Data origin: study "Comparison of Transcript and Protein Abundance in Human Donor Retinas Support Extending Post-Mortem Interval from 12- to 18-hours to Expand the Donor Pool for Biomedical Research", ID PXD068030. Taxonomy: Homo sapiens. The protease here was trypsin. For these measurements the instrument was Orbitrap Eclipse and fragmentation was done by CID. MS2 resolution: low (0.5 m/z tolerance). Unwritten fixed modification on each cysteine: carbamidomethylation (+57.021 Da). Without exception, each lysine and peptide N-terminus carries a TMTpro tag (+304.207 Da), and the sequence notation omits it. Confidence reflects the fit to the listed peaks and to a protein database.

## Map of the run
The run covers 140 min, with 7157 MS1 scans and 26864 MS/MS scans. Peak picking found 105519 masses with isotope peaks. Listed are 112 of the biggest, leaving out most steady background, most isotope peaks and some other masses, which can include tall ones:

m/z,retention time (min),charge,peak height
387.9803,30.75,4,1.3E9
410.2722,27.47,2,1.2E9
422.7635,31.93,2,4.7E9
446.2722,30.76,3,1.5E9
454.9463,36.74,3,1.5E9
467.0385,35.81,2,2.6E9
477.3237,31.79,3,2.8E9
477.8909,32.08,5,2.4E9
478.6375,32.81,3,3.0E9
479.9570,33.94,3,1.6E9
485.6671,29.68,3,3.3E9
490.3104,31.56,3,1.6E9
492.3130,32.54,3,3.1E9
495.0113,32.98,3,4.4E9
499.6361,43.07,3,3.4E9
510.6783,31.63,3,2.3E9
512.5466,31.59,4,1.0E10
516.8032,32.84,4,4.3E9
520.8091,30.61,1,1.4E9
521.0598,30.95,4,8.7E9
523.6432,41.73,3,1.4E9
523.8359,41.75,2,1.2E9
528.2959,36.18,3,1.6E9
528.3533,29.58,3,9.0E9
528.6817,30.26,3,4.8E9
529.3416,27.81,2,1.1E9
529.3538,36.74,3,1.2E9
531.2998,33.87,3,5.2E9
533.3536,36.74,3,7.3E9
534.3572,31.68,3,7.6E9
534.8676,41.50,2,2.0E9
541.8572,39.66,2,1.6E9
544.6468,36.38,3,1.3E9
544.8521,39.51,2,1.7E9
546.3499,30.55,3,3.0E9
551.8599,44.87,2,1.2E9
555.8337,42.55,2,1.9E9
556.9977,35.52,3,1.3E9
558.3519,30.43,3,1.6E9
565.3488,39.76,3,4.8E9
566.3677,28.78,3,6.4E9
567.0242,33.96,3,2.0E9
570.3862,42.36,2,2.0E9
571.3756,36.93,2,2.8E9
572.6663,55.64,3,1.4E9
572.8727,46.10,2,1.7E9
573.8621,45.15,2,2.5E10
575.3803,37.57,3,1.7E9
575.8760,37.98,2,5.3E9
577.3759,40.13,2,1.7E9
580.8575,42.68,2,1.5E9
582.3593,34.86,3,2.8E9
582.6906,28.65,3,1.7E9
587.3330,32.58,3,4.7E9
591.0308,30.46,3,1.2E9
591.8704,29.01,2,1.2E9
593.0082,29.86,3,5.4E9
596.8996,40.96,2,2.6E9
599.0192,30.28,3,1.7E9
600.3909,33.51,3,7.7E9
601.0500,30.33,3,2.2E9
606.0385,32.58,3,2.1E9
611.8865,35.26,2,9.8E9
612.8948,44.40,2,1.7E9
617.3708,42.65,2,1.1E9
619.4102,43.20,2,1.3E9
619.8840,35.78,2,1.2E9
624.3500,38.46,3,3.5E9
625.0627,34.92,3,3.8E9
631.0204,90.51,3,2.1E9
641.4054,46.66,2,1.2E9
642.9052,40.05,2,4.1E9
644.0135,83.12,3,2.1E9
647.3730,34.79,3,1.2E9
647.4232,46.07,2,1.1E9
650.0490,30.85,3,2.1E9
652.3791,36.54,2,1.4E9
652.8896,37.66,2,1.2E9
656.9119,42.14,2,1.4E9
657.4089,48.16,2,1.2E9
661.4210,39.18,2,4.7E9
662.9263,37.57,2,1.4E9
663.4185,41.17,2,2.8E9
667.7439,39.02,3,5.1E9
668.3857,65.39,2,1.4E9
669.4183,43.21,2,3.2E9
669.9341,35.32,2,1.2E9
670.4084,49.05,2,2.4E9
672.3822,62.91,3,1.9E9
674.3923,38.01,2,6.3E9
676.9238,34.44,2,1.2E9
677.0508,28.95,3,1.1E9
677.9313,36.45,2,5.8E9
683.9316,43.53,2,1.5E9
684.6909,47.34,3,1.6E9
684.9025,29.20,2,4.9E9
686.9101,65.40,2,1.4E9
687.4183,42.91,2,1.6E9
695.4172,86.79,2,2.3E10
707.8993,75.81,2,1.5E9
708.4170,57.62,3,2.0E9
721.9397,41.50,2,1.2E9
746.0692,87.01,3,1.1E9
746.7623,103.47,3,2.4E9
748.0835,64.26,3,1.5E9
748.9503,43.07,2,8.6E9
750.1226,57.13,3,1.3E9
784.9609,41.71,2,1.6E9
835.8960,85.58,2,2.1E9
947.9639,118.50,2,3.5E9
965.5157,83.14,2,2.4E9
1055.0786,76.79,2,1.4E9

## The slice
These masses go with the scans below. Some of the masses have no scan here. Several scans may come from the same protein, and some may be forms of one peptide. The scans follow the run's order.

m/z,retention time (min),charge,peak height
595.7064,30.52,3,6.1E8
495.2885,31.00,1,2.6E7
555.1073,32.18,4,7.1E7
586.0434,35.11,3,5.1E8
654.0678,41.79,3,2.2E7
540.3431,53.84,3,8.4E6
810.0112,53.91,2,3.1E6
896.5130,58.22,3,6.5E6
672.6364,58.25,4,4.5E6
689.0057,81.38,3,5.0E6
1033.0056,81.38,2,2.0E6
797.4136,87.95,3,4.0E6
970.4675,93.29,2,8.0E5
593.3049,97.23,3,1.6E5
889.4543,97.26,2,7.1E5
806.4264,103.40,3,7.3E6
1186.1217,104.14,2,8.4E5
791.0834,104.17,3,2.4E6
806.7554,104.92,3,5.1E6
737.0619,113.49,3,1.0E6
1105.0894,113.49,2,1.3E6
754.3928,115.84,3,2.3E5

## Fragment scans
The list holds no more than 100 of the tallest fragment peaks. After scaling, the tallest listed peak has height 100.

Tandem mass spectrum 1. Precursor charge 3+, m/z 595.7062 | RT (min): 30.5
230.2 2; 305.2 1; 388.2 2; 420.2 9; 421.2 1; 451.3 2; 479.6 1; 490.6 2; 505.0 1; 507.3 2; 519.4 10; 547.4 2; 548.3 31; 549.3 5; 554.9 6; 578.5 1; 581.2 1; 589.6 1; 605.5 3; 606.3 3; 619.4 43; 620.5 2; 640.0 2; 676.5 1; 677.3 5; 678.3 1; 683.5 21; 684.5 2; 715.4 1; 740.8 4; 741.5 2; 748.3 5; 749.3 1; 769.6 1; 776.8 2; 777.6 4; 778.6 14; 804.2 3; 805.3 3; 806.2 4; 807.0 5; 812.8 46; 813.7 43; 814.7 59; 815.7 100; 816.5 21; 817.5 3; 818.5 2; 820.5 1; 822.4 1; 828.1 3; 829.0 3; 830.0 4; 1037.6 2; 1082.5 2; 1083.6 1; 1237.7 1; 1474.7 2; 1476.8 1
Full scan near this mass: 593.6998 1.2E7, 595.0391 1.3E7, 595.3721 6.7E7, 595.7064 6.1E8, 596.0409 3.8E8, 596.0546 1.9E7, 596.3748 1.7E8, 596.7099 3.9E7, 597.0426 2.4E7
Candidate: DSVAAGKPK
Confidence in the match: 99%
Assigned peaks: 420.2 (b1), 421.2 (b1 isotope), 451.3 (y1), 507.3 (b2), 519.4 (y4++), 548.3 (y2), 549.3 (y2 isotope), 554.9 (y5++), 606.3 (b3), 619.4 (b7++), 677.3 (b4), 678.3 (b4 isotope), 683.5 (y8++), 748.3 (b5), 749.3 (b5 isotope), 805.3 (b6), 1237.7 (b7)

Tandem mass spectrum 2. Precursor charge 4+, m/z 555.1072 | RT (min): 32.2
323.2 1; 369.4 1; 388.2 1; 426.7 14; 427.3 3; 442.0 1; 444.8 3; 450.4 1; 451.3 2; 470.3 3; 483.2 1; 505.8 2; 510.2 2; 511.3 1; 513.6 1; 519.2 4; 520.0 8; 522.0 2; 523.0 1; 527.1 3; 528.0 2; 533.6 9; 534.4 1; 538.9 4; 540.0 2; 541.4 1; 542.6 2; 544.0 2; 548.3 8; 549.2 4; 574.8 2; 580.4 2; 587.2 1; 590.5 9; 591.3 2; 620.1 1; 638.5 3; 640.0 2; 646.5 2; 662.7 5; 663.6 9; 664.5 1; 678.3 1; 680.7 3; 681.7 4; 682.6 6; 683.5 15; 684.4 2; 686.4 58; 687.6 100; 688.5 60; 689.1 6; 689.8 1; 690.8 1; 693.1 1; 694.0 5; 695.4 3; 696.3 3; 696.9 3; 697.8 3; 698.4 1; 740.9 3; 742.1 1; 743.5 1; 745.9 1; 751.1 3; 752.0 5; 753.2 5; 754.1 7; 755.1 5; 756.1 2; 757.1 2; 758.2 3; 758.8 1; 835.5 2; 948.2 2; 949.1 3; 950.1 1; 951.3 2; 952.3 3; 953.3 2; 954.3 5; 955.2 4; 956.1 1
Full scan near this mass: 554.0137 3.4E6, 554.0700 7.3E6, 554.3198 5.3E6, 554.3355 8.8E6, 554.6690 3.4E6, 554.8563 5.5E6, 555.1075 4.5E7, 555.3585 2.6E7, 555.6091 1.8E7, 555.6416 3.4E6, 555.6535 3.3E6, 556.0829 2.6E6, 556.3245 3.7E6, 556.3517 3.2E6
Relative to scan 1, the neutral mass is about 432.30 Da heavier. The peaks in common include scan 1's y1, y2 and y8++.
Candidate: KDSVAAGKPK
Confidence in the match: 90%
Assigned peaks: 426.7 (b2++), 451.3 (y1), 520.0 (b4++), 548.3 (y2), 590.5 (y6++), 640.0 (y7++), 683.5 (y8++)

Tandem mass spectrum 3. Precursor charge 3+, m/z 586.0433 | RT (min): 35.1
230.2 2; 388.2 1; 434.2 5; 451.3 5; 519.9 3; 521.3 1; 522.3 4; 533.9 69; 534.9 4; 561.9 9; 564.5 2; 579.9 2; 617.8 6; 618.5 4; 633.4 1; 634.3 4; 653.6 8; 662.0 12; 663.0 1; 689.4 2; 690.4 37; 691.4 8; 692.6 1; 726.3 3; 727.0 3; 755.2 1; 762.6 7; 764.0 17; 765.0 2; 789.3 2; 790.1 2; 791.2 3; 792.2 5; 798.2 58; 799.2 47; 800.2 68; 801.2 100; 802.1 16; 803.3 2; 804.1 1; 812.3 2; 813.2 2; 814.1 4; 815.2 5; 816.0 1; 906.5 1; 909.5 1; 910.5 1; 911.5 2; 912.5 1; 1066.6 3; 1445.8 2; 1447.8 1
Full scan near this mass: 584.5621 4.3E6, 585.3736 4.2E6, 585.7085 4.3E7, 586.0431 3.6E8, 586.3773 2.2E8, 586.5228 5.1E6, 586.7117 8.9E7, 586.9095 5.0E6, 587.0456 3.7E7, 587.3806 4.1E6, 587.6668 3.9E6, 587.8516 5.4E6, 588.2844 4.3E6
Candidate: ESLKPAAK
Confidence in the match: 99%
Assigned peaks: 451.3 (y1), 521.3 (b2), 522.3 (y2), 533.9 (b4++), 561.9 (y5++), 617.8 (b6++), 618.5 (y6++), 634.3 (b3), 653.6 (b7++), 662.0 (y7++), 690.4 (y4), 691.4 (y4 isotope), 1066.6 (b4)

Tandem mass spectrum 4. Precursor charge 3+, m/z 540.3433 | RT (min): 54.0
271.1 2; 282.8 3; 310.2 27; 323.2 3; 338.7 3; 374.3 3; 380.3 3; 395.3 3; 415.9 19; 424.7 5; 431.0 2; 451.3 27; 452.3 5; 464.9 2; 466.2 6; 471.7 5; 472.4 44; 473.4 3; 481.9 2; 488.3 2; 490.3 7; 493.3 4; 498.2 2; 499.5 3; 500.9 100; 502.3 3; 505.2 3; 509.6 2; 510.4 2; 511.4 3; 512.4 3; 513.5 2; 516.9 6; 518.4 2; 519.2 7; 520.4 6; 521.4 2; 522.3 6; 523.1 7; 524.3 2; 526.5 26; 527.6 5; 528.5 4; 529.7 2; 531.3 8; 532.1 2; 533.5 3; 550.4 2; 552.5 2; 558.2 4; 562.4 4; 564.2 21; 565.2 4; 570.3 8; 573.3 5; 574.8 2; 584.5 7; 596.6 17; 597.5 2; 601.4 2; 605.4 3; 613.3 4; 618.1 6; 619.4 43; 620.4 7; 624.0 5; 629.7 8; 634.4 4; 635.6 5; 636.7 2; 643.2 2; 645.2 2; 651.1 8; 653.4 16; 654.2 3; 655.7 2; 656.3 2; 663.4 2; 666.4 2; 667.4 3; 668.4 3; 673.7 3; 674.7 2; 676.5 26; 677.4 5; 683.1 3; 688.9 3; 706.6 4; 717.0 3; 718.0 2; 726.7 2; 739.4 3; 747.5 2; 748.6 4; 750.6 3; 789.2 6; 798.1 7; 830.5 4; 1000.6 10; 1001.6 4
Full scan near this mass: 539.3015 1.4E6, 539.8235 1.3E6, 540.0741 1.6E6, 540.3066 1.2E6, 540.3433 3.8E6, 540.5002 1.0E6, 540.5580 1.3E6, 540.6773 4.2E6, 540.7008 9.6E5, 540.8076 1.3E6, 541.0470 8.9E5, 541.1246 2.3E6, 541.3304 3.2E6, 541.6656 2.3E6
Candidate: AAAGIAAIGPAK
Confidence in the match: 99%
Assigned peaks: 310.2 (y3++), 415.9 (b7++), 451.3 (y1), 452.3 (y1 isotope), 472.4 (b8++), 490.3 (a3), 500.9 (b9++), 518.4 (b3), 522.3 (y2), 619.4 (y3), 620.4 (y3 isotope), 676.5 (y4), 677.4 (y4 isotope), 830.5 (b7), 1000.6 (b9), 1001.6 (b9 isotope)

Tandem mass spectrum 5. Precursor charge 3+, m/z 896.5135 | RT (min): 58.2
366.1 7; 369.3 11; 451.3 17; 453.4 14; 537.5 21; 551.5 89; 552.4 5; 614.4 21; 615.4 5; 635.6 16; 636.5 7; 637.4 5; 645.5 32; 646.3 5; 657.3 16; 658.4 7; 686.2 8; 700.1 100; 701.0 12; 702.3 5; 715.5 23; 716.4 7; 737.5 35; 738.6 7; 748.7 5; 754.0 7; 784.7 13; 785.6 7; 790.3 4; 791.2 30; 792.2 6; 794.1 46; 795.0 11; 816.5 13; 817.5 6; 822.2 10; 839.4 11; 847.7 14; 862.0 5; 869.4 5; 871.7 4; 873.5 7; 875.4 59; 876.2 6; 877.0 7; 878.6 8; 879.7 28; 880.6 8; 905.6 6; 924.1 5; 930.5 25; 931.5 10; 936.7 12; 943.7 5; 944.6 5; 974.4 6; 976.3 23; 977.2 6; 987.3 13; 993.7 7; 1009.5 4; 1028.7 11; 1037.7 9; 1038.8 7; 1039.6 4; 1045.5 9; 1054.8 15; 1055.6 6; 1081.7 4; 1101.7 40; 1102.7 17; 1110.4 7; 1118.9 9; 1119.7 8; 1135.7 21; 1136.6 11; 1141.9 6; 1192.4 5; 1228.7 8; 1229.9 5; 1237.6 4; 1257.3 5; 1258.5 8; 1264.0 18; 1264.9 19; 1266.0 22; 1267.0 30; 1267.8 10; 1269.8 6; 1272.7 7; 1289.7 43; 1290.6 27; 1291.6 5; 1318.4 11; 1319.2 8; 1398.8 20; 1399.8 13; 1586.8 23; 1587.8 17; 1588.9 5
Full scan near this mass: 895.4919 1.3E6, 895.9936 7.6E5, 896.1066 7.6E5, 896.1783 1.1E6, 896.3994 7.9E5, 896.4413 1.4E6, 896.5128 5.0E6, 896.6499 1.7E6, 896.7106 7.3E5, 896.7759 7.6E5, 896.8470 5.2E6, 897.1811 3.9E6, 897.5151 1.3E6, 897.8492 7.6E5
Candidate: KPAPVPAEPFDNTTYK
Confidence in the match: 99%
Assigned peaks: 369.3 (b1++), 451.3 (y1), 453.4 (b3++), 551.5 (b5++), 614.4 (y2), 615.4 (y2 isotope), 635.6 (b7++), 645.5 (y8++), 700.1 (b8++), 715.5 (y3), 716.4 (y3 isotope), 737.5 (b1), 738.6 (b1 isotope), 748.7 (b9++), 794.1 (y11++), 816.5 (y4), 822.2 (b10++), 879.7 (b11++), 905.6 (b3), 930.5 (y5), 931.5 (y5 isotope), 936.7 (b12++), 976.3 (y15++), 987.3 (b13++), 1037.7 (b14++), 1045.5 (y6), 1101.7 (b5), 1102.7 (b5 isotope), 1269.8 (b7), 1289.7 (y8), 1290.6 (y8 isotope), 1398.8 (b8), 1399.8 (b8 isotope), 1586.8 (y11), 1587.8 (y11 isotope)

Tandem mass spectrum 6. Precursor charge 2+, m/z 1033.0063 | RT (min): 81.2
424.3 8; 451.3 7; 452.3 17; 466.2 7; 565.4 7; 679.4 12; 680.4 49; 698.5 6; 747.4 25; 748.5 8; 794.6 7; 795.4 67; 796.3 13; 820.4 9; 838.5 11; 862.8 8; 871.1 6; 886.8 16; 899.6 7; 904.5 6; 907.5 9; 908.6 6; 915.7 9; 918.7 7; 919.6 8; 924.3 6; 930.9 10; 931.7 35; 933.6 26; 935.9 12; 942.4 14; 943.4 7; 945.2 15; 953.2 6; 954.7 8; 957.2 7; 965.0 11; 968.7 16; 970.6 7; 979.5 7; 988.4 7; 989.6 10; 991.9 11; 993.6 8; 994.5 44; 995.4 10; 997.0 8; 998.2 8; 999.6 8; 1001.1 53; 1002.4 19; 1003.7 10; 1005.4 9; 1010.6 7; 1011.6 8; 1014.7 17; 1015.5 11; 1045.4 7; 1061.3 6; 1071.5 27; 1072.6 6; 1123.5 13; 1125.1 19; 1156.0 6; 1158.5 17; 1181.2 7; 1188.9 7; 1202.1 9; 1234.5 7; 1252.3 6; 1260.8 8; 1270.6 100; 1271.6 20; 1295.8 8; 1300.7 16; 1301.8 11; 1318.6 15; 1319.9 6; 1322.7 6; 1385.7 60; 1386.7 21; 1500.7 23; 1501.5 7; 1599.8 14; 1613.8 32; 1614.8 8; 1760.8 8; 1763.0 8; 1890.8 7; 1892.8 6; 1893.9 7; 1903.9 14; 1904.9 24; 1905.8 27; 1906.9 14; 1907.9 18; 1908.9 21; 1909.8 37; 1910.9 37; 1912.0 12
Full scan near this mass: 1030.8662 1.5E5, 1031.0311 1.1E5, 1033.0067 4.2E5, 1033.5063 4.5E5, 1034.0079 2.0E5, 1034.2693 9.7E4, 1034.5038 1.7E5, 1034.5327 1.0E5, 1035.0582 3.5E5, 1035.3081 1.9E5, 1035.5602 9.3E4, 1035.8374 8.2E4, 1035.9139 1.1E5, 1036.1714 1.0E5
Candidate: FLDDFESCPALYQR
Confidence in the match: 99%
Assigned peaks: 424.3 (a1), 452.3 (b1), 466.2 (y3), 565.4 (b2), 680.4 (b3), 747.4 (y6), 748.5 (y6 isotope), 795.4 (b4), 796.3 (b4 isotope), 907.5 (y7), 908.6 (y7 isotope), 942.4 (b5), 943.4 (b5 isotope), 994.5 (y8), 995.4 (y8 isotope), 1071.5 (b6), 1072.6 (b6 isotope), 1123.5 (y9), 1158.5 (b7), 1270.6 (y10), 1271.6 (y10 isotope), 1300.7 (b8-H2O), 1301.8 (b8-H2O isotope), 1318.6 (b8), 1385.7 (y11), 1386.7 (y11 isotope), 1500.7 (y12), 1501.5 (y12 isotope), 1599.8 (b11), 1613.8 (y13), 1614.8 (y13 isotope), 1763.0 (b12), 1890.8 (b13)

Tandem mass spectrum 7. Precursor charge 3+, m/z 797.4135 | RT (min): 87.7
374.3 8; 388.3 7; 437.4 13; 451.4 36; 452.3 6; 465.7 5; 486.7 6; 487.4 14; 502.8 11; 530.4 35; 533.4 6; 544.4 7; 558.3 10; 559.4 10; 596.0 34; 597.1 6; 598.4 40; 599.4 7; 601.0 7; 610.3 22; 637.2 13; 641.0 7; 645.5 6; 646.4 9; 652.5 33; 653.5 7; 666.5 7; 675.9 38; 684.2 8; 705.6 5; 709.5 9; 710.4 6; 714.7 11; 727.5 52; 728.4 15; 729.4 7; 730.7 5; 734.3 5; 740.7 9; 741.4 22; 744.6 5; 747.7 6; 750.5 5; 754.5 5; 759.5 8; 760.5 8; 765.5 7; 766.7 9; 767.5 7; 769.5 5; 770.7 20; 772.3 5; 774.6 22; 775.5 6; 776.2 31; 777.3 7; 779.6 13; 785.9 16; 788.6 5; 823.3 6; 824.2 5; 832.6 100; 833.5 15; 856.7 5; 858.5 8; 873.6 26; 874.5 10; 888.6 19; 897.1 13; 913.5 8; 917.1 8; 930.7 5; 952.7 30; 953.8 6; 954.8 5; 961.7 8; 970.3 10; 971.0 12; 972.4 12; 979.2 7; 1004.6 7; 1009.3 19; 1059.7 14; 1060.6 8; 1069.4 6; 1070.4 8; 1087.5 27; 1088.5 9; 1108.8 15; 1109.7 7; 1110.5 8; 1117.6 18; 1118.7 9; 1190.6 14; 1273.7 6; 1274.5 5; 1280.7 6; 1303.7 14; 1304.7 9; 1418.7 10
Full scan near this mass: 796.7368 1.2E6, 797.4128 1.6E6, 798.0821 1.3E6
Candidate: EVLQVGEMIDNMEM[Oxidation]K
Confidence in the match: 99%
Assigned peaks: 437.4 (b5++), 451.4 (y1), 452.3 (y1 isotope), 530.4 (b7++), 533.4 (b2), 596.0 (b8++), 598.4 (y2), 599.4 (y2 isotope), 601.0 (y7++), 646.4 (b3), 652.5 (b9++), 666.5 (y8++), 727.5 (y3), 728.4 (y3 isotope), 759.5 (y10++), 774.6 (b4), 775.5 (b4 isotope), 832.6 (b12++), 858.5 (y4), 873.6 (b5), 874.5 (b5 isotope), 897.1 (b13++), 930.7 (b6), 972.4 (y5), 979.2 (y14++), 1059.7 (b7), 1060.6 (b7 isotope), 1087.5 (y6), 1088.5 (y6 isotope), 1190.6 (b8), 1303.7 (b9), 1304.7 (b9 isotope), 1418.7 (b10)

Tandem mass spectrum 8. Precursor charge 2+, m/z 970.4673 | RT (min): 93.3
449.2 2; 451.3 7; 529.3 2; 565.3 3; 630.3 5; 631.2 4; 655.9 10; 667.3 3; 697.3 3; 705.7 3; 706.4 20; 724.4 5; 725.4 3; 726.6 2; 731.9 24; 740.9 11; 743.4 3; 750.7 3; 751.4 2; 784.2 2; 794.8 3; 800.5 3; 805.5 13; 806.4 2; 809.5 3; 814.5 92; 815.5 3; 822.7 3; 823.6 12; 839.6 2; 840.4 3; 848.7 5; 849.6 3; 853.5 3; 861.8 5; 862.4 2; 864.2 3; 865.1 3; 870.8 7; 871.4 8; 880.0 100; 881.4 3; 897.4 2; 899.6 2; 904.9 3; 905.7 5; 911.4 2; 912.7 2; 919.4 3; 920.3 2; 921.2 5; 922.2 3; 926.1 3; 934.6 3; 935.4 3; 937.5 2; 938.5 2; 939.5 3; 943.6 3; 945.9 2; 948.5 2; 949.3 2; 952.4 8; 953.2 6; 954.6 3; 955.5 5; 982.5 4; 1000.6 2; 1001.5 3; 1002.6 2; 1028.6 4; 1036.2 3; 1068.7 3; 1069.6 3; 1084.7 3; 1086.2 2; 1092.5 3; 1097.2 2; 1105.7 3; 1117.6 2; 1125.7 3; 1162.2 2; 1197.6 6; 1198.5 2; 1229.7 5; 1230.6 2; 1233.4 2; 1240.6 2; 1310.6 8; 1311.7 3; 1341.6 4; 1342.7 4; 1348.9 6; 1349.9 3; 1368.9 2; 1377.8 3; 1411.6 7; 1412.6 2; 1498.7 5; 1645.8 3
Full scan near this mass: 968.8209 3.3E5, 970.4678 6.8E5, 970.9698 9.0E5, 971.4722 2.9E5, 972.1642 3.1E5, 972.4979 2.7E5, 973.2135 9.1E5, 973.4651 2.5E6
Candidate: SLDDSCSQLTSFLY
Confidence in the match: 90%
Assigned peaks: 529.3 (y4), 630.3 (y5), 743.4 (y6), 853.5 (y7-H2O), 871.4 (y7), 982.5 (b6), 1197.6 (b8), 1198.5 (b8 isotope), 1310.6 (b9), 1311.7 (b9 isotope), 1411.6 (b10), 1412.6 (b10 isotope), 1498.7 (b11), 1645.8 (b12)

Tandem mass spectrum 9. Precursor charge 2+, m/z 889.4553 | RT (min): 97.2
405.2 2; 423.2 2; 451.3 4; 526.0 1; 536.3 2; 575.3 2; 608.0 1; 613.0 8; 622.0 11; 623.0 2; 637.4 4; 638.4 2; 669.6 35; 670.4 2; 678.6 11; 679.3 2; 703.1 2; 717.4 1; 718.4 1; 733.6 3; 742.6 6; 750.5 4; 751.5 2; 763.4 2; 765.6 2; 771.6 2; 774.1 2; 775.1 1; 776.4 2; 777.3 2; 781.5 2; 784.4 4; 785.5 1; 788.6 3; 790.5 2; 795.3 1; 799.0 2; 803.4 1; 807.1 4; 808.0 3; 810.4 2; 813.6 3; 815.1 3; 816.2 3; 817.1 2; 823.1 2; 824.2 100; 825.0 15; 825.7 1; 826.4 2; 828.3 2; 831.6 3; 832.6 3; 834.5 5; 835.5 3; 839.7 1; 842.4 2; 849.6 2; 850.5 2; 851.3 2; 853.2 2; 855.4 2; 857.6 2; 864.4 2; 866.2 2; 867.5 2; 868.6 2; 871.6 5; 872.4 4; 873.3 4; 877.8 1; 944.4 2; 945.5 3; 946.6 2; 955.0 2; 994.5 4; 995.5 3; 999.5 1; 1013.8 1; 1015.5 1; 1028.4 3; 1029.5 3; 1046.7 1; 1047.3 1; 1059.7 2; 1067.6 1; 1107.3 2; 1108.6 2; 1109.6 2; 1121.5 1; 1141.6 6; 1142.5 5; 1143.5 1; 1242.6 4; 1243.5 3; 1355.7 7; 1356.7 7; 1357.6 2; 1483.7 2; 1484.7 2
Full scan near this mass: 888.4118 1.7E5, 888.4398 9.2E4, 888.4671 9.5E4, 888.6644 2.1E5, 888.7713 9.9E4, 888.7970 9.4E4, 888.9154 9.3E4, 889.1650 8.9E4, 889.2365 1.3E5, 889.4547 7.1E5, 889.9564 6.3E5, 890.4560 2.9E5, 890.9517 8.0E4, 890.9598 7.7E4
Candidate: SIEEACFTLQYL
Confidence in the match: 90%
Assigned peaks: 423.2 (y3), 637.4 (y5), 638.4 (y5 isotope), 763.4 (b4), 784.4 (y6), 785.5 (y6 isotope), 834.5 (b5), 835.5 (b5 isotope), 944.4 (y7), 994.5 (b6), 995.5 (b6 isotope), 1141.6 (b7), 1142.5 (b7 isotope), 1242.6 (b8), 1243.5 (b8 isotope), 1355.7 (b9)

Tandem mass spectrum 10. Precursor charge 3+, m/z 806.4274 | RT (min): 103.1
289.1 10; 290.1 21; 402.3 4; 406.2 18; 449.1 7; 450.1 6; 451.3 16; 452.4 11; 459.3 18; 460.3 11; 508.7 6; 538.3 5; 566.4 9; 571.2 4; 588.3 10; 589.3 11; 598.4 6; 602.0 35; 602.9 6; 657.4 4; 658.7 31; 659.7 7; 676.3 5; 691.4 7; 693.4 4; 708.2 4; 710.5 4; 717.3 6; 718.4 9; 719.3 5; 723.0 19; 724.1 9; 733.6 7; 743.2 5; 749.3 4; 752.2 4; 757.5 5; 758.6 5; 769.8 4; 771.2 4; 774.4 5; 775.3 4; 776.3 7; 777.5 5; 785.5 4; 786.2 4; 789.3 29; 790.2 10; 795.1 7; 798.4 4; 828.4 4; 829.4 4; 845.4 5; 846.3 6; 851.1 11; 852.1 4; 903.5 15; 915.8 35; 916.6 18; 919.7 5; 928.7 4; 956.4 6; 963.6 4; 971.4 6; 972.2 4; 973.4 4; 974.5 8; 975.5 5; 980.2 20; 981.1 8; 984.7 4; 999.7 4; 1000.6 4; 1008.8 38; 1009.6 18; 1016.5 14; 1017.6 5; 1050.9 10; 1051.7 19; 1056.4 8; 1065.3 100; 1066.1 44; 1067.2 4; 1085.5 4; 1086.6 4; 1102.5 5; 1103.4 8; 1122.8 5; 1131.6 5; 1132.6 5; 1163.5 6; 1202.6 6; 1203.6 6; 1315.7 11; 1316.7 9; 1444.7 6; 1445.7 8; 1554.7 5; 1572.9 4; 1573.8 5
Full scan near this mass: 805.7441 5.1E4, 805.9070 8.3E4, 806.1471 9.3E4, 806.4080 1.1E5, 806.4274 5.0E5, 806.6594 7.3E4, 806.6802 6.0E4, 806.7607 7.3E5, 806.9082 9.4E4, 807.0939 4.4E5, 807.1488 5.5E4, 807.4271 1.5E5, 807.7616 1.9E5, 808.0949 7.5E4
Candidate: TPMGIVLDALEQQEEGINR
Confidence in the match: 90%
Assigned peaks: 289.1 (y2), 402.3 (y3), 406.2 (b1), 459.3 (y4), 566.4 (b8++), 571.2 (y5-NH3), 588.3 (y5), 602.0 (b9++), 658.7 (b10++), 691.4 (b4), 717.3 (y6), 723.0 (b11++), 828.4 (y7-NH3), 845.4 (y7), 851.1 (b13++), 903.5 (b6), 915.8 (b14++), 956.4 (y8-NH3), 973.4 (y8), 980.2 (b15++), 1008.8 (b16++), 1016.5 (b7), 1017.6 (b7 isotope), 1065.3 (b17++), 1102.5 (y9), 1131.6 (b8), 1132.6 (b8 isotope), 1202.6 (b9), 1315.7 (b10), 1316.7 (b10 isotope), 1444.7 (b11), 1572.9 (b12), 1573.8 (b12 isotope)

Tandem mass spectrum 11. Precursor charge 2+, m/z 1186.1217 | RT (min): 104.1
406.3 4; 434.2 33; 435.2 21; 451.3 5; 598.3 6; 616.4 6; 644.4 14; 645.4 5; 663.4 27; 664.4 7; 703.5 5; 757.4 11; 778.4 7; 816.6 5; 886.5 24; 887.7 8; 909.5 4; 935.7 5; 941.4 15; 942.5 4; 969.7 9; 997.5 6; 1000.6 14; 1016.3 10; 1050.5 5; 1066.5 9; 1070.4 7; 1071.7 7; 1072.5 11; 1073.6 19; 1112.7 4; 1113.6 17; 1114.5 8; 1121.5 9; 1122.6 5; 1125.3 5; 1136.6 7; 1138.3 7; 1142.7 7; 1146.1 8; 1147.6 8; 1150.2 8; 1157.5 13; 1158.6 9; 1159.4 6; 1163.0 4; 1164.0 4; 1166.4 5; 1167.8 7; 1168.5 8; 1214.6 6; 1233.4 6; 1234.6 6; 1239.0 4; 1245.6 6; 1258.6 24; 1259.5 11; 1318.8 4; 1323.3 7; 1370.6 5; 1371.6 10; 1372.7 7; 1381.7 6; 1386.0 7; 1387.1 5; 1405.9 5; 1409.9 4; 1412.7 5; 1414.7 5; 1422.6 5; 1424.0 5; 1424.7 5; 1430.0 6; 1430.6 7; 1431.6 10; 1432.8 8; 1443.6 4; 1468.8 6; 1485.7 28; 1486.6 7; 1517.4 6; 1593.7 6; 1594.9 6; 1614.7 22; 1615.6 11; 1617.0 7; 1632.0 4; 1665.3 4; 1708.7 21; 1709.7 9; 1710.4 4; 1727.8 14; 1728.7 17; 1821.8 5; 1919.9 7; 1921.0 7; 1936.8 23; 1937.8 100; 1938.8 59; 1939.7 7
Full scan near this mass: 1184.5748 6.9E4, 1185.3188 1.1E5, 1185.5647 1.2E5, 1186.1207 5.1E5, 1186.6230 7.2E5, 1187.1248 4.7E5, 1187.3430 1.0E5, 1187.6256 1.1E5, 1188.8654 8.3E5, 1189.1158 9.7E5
Candidate: EPLLENLTSEYDLDLFR
Confidence in the match: 99%
Assigned peaks: 406.3 (a1), 434.2 (b1), 435.2 (y3), 616.4 (a3), 644.4 (b3), 663.4 (y5), 664.4 (y5 isotope), 757.4 (b4), 778.4 (y6), 886.5 (b5), 887.7 (b5 isotope), 941.4 (y7), 942.5 (y7 isotope), 969.7 (y16++), 1000.6 (b6), 1070.4 (y8), 1113.6 (b7), 1114.5 (b7 isotope), 1157.5 (y9), 1158.6 (y9 isotope), 1214.6 (b8), 1258.6 (y10), 1259.5 (y10 isotope), 1371.6 (y11), 1372.7 (y11 isotope), 1412.7 (b10-H2O), 1430.6 (b10), 1485.7 (y12), 1486.6 (y12 isotope), 1593.7 (b11), 1594.9 (b11 isotope), 1614.7 (y13), 1615.6 (y13 isotope), 1708.7 (b12), 1709.7 (b12 isotope), 1727.8 (y14), 1728.7 (y14 isotope), 1821.8 (b13), 1936.8 (b14), 1937.8 (y16), 1938.8 (y16 isotope)

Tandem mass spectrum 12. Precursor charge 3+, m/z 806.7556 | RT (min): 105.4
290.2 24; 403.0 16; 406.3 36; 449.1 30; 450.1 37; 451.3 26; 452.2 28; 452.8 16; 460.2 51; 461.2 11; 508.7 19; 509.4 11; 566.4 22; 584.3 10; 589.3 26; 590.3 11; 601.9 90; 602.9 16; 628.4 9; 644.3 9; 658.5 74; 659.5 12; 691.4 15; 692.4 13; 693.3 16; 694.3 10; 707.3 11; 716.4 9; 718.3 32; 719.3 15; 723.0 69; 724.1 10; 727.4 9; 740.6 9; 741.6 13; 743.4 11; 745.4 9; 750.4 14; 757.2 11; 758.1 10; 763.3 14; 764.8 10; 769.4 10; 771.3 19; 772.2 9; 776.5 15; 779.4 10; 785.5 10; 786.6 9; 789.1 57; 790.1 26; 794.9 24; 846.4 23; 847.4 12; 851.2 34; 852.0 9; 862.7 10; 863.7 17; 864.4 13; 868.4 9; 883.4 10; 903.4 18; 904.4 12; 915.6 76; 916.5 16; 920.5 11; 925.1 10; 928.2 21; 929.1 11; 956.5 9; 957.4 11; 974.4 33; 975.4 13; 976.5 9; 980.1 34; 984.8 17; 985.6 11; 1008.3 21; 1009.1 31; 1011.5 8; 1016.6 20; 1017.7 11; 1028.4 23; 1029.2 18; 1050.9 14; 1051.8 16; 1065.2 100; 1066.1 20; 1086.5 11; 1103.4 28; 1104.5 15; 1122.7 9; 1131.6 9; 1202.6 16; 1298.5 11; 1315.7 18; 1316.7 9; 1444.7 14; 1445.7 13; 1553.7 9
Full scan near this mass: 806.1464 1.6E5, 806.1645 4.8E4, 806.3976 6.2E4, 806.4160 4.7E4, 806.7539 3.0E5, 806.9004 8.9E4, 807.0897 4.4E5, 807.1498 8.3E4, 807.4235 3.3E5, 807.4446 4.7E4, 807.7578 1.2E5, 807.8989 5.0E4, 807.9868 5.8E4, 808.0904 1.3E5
Relative to scan 10, this peptide measures about 0.98 Da heavier. Recurring here: scan 10's b9++, b10, b10++, b11++, b13++, b14++, b15++ and b17++.
Candidate: TPMGIVLDALEQQEEGIN[Deamidated]R
Confidence in the match: 95%
Assigned peaks: 290.2 (y2), 406.3 (b1), 460.2 (y4), 461.2 (y4 isotope), 589.3 (y5), 590.3 (y5 isotope), 601.9 (b9++), 644.3 (y11++), 658.5 (b10++), 691.4 (b4), 718.3 (y6), 719.3 (y6 isotope), 723.0 (b11++), 776.5 (a5), 846.4 (y7), 847.4 (y7 isotope), 851.2 (b13++), 864.4 (y15++), 903.4 (b6), 904.4 (b6 isotope), 915.6 (b14++), 957.4 (y8-NH3), 974.4 (y8), 975.4 (y8 isotope), 980.1 (b15++), 1016.6 (b7), 1017.7 (b7 isotope), 1065.2 (b17++), 1103.4 (y9), 1104.5 (y9 isotope), 1122.7 (b18++), 1131.6 (b8), 1202.6 (b9), 1315.7 (b10), 1316.7 (b10 isotope)

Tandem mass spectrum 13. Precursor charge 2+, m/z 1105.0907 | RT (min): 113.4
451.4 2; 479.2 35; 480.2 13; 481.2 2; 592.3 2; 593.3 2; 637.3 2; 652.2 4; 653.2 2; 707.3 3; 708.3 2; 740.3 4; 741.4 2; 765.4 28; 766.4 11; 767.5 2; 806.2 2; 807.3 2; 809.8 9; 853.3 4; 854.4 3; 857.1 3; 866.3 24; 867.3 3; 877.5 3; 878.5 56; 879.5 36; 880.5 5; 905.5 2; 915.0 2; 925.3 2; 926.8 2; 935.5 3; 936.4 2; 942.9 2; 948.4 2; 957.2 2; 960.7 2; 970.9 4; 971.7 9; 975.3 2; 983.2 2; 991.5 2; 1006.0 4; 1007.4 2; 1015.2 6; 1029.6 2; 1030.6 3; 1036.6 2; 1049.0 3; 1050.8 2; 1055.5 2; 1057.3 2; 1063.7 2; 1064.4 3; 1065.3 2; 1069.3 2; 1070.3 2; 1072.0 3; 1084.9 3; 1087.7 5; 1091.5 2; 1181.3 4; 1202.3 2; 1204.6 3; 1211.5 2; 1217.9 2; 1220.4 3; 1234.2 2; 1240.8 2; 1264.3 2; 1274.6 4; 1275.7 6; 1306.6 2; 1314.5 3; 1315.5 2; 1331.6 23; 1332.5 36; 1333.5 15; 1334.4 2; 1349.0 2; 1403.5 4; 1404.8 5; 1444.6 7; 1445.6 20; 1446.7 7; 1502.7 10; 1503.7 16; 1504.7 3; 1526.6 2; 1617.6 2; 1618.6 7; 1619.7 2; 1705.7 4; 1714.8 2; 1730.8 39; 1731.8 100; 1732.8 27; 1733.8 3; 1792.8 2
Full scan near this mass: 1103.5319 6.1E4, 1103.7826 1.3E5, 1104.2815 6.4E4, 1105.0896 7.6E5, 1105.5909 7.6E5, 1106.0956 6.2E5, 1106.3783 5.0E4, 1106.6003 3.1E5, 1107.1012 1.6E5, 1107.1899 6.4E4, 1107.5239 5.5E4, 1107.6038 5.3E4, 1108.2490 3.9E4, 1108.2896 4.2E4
Candidate: AEFILPNGQEVDLPISY
Confidence in the match: 99%
Assigned peaks: 479.2 (y4), 480.2 (y4 isotope), 592.3 (y5), 652.2 (b3), 653.2 (b3 isotope), 707.3 (y6), 708.3 (y6 isotope), 765.4 (b4), 766.4 (b4 isotope), 878.5 (b5), 879.5 (b5 isotope), 935.5 (y8), 936.4 (y8 isotope), 1274.6 (b9), 1314.5 (y12-NH3), 1315.5 (y12-NH3 isotope), 1331.6 (y12), 1403.5 (b10), 1444.6 (y13), 1502.7 (b11), 1617.6 (b12), 1730.8 (b13)

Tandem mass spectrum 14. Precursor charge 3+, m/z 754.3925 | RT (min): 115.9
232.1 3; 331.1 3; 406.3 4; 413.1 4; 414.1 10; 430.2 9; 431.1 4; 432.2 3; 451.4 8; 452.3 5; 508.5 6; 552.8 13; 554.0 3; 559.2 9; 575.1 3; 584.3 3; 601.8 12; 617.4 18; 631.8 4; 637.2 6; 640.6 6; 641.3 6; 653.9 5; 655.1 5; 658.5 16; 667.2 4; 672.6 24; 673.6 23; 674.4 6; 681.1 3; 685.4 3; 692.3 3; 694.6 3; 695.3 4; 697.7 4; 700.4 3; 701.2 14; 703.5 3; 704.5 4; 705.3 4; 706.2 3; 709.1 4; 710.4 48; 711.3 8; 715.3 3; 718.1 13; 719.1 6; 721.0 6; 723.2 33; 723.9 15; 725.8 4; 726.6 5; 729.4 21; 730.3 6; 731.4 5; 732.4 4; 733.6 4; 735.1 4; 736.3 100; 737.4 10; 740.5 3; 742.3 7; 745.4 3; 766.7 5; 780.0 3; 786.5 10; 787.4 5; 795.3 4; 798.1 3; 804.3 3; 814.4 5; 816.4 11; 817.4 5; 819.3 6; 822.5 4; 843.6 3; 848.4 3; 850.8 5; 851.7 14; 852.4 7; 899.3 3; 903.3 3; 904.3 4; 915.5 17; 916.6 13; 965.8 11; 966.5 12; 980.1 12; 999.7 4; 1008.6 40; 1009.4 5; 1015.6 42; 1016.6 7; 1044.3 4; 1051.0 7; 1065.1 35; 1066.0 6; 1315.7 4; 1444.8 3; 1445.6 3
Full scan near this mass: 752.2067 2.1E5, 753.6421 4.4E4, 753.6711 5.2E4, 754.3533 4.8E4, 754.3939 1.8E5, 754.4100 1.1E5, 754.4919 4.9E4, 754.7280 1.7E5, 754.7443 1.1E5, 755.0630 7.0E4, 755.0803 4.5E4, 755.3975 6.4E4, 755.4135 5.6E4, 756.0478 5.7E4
Relative to scan 10, the neutral mass is about 156.10 Da lighter. The peaks in common include that scan's b10, b10++, b11, b11++, b14++, b15++, b16++ and b17++.
Candidate: TPMGIVLDALEQQEEGIN
Confidence in the match: 90%
Assigned peaks: 406.3 (b1), 414.1 (y4-H2O), 601.8 (b9++), 658.5 (b10++), 723.2 (b11++), 786.5 (b5-H2O), 787.4 (b5-H2O isotope), 804.3 (b5), 915.5 (b14++), 980.1 (b15++), 1008.6 (b16++), 1065.1 (b17++), 1315.7 (b10), 1444.8 (b11), 1445.6 (b11 isotope)

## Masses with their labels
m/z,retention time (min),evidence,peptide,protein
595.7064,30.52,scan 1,DSVAAGKPK,MAP1B
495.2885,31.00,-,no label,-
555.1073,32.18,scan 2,KDSVAAGKPK,MAP1B
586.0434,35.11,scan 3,ESLKPAAK,MAP1B
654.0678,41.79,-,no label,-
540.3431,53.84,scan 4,AAAGIAAIGPAK,MAP1B
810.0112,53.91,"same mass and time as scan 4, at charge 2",AAAGIAAIGPAK,MAP1B
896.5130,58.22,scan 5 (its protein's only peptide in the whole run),KPAPVPAEPFDNTTYK,NDUFV3 (rests on one peptide)
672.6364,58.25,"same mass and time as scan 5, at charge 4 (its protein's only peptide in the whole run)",KPAPVPAEPFDNTTYK,NDUFV3 (rests on one peptide)
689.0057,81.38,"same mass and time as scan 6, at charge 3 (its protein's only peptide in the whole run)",FLDDFESCPALYQR,GGACT (rests on one peptide)
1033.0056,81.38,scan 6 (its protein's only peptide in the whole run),FLDDFESCPALYQR,GGACT (rests on one peptide)
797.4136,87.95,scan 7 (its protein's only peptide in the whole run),EVLQVGEMIDNMEM[Oxidation]K,RGS9BP (rests on one peptide)
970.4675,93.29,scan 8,SLDDSCSQLTSFLY,GYS1
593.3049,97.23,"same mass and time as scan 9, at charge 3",SIEEACFTLQYL,MAP1B
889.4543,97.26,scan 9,SIEEACFTLQYL,MAP1B
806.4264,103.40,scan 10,TPMGIVLDALEQQEEGINR,ARL6IP5
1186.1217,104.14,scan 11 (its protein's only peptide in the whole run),EPLLENLTSEYDLDLFR,KAT7 (rests on one peptide)
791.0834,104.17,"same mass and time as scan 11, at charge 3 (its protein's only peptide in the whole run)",EPLLENLTSEYDLDLFR,KAT7 (rests on one peptide)
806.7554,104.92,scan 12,TPMGIVLDALEQQEEGIN[Deamidated]R,ARL6IP5
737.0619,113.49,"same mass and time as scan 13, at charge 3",AEFILPNGQEVDLPISY,MAP1B
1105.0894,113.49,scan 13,AEFILPNGQEVDLPISY,MAP1B
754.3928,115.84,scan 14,TPMGIVLDALEQQEEGIN,ARL6IP5

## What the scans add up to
- Scans 1, 2, 3, 4, 9 and 13: 6 peptides of Microtubule-associated protein 1B (MAP1B, P46821). These scans cover residues 377-388, 449-465, 543-550, 768-777 and 810-821 of its 2468 residues.
- Scans 10, 12 and 14: 2 peptides of PRA1 family protein 3 (ARL6IP5, O75915). These scans cover residues 160-178 of its 188 residues.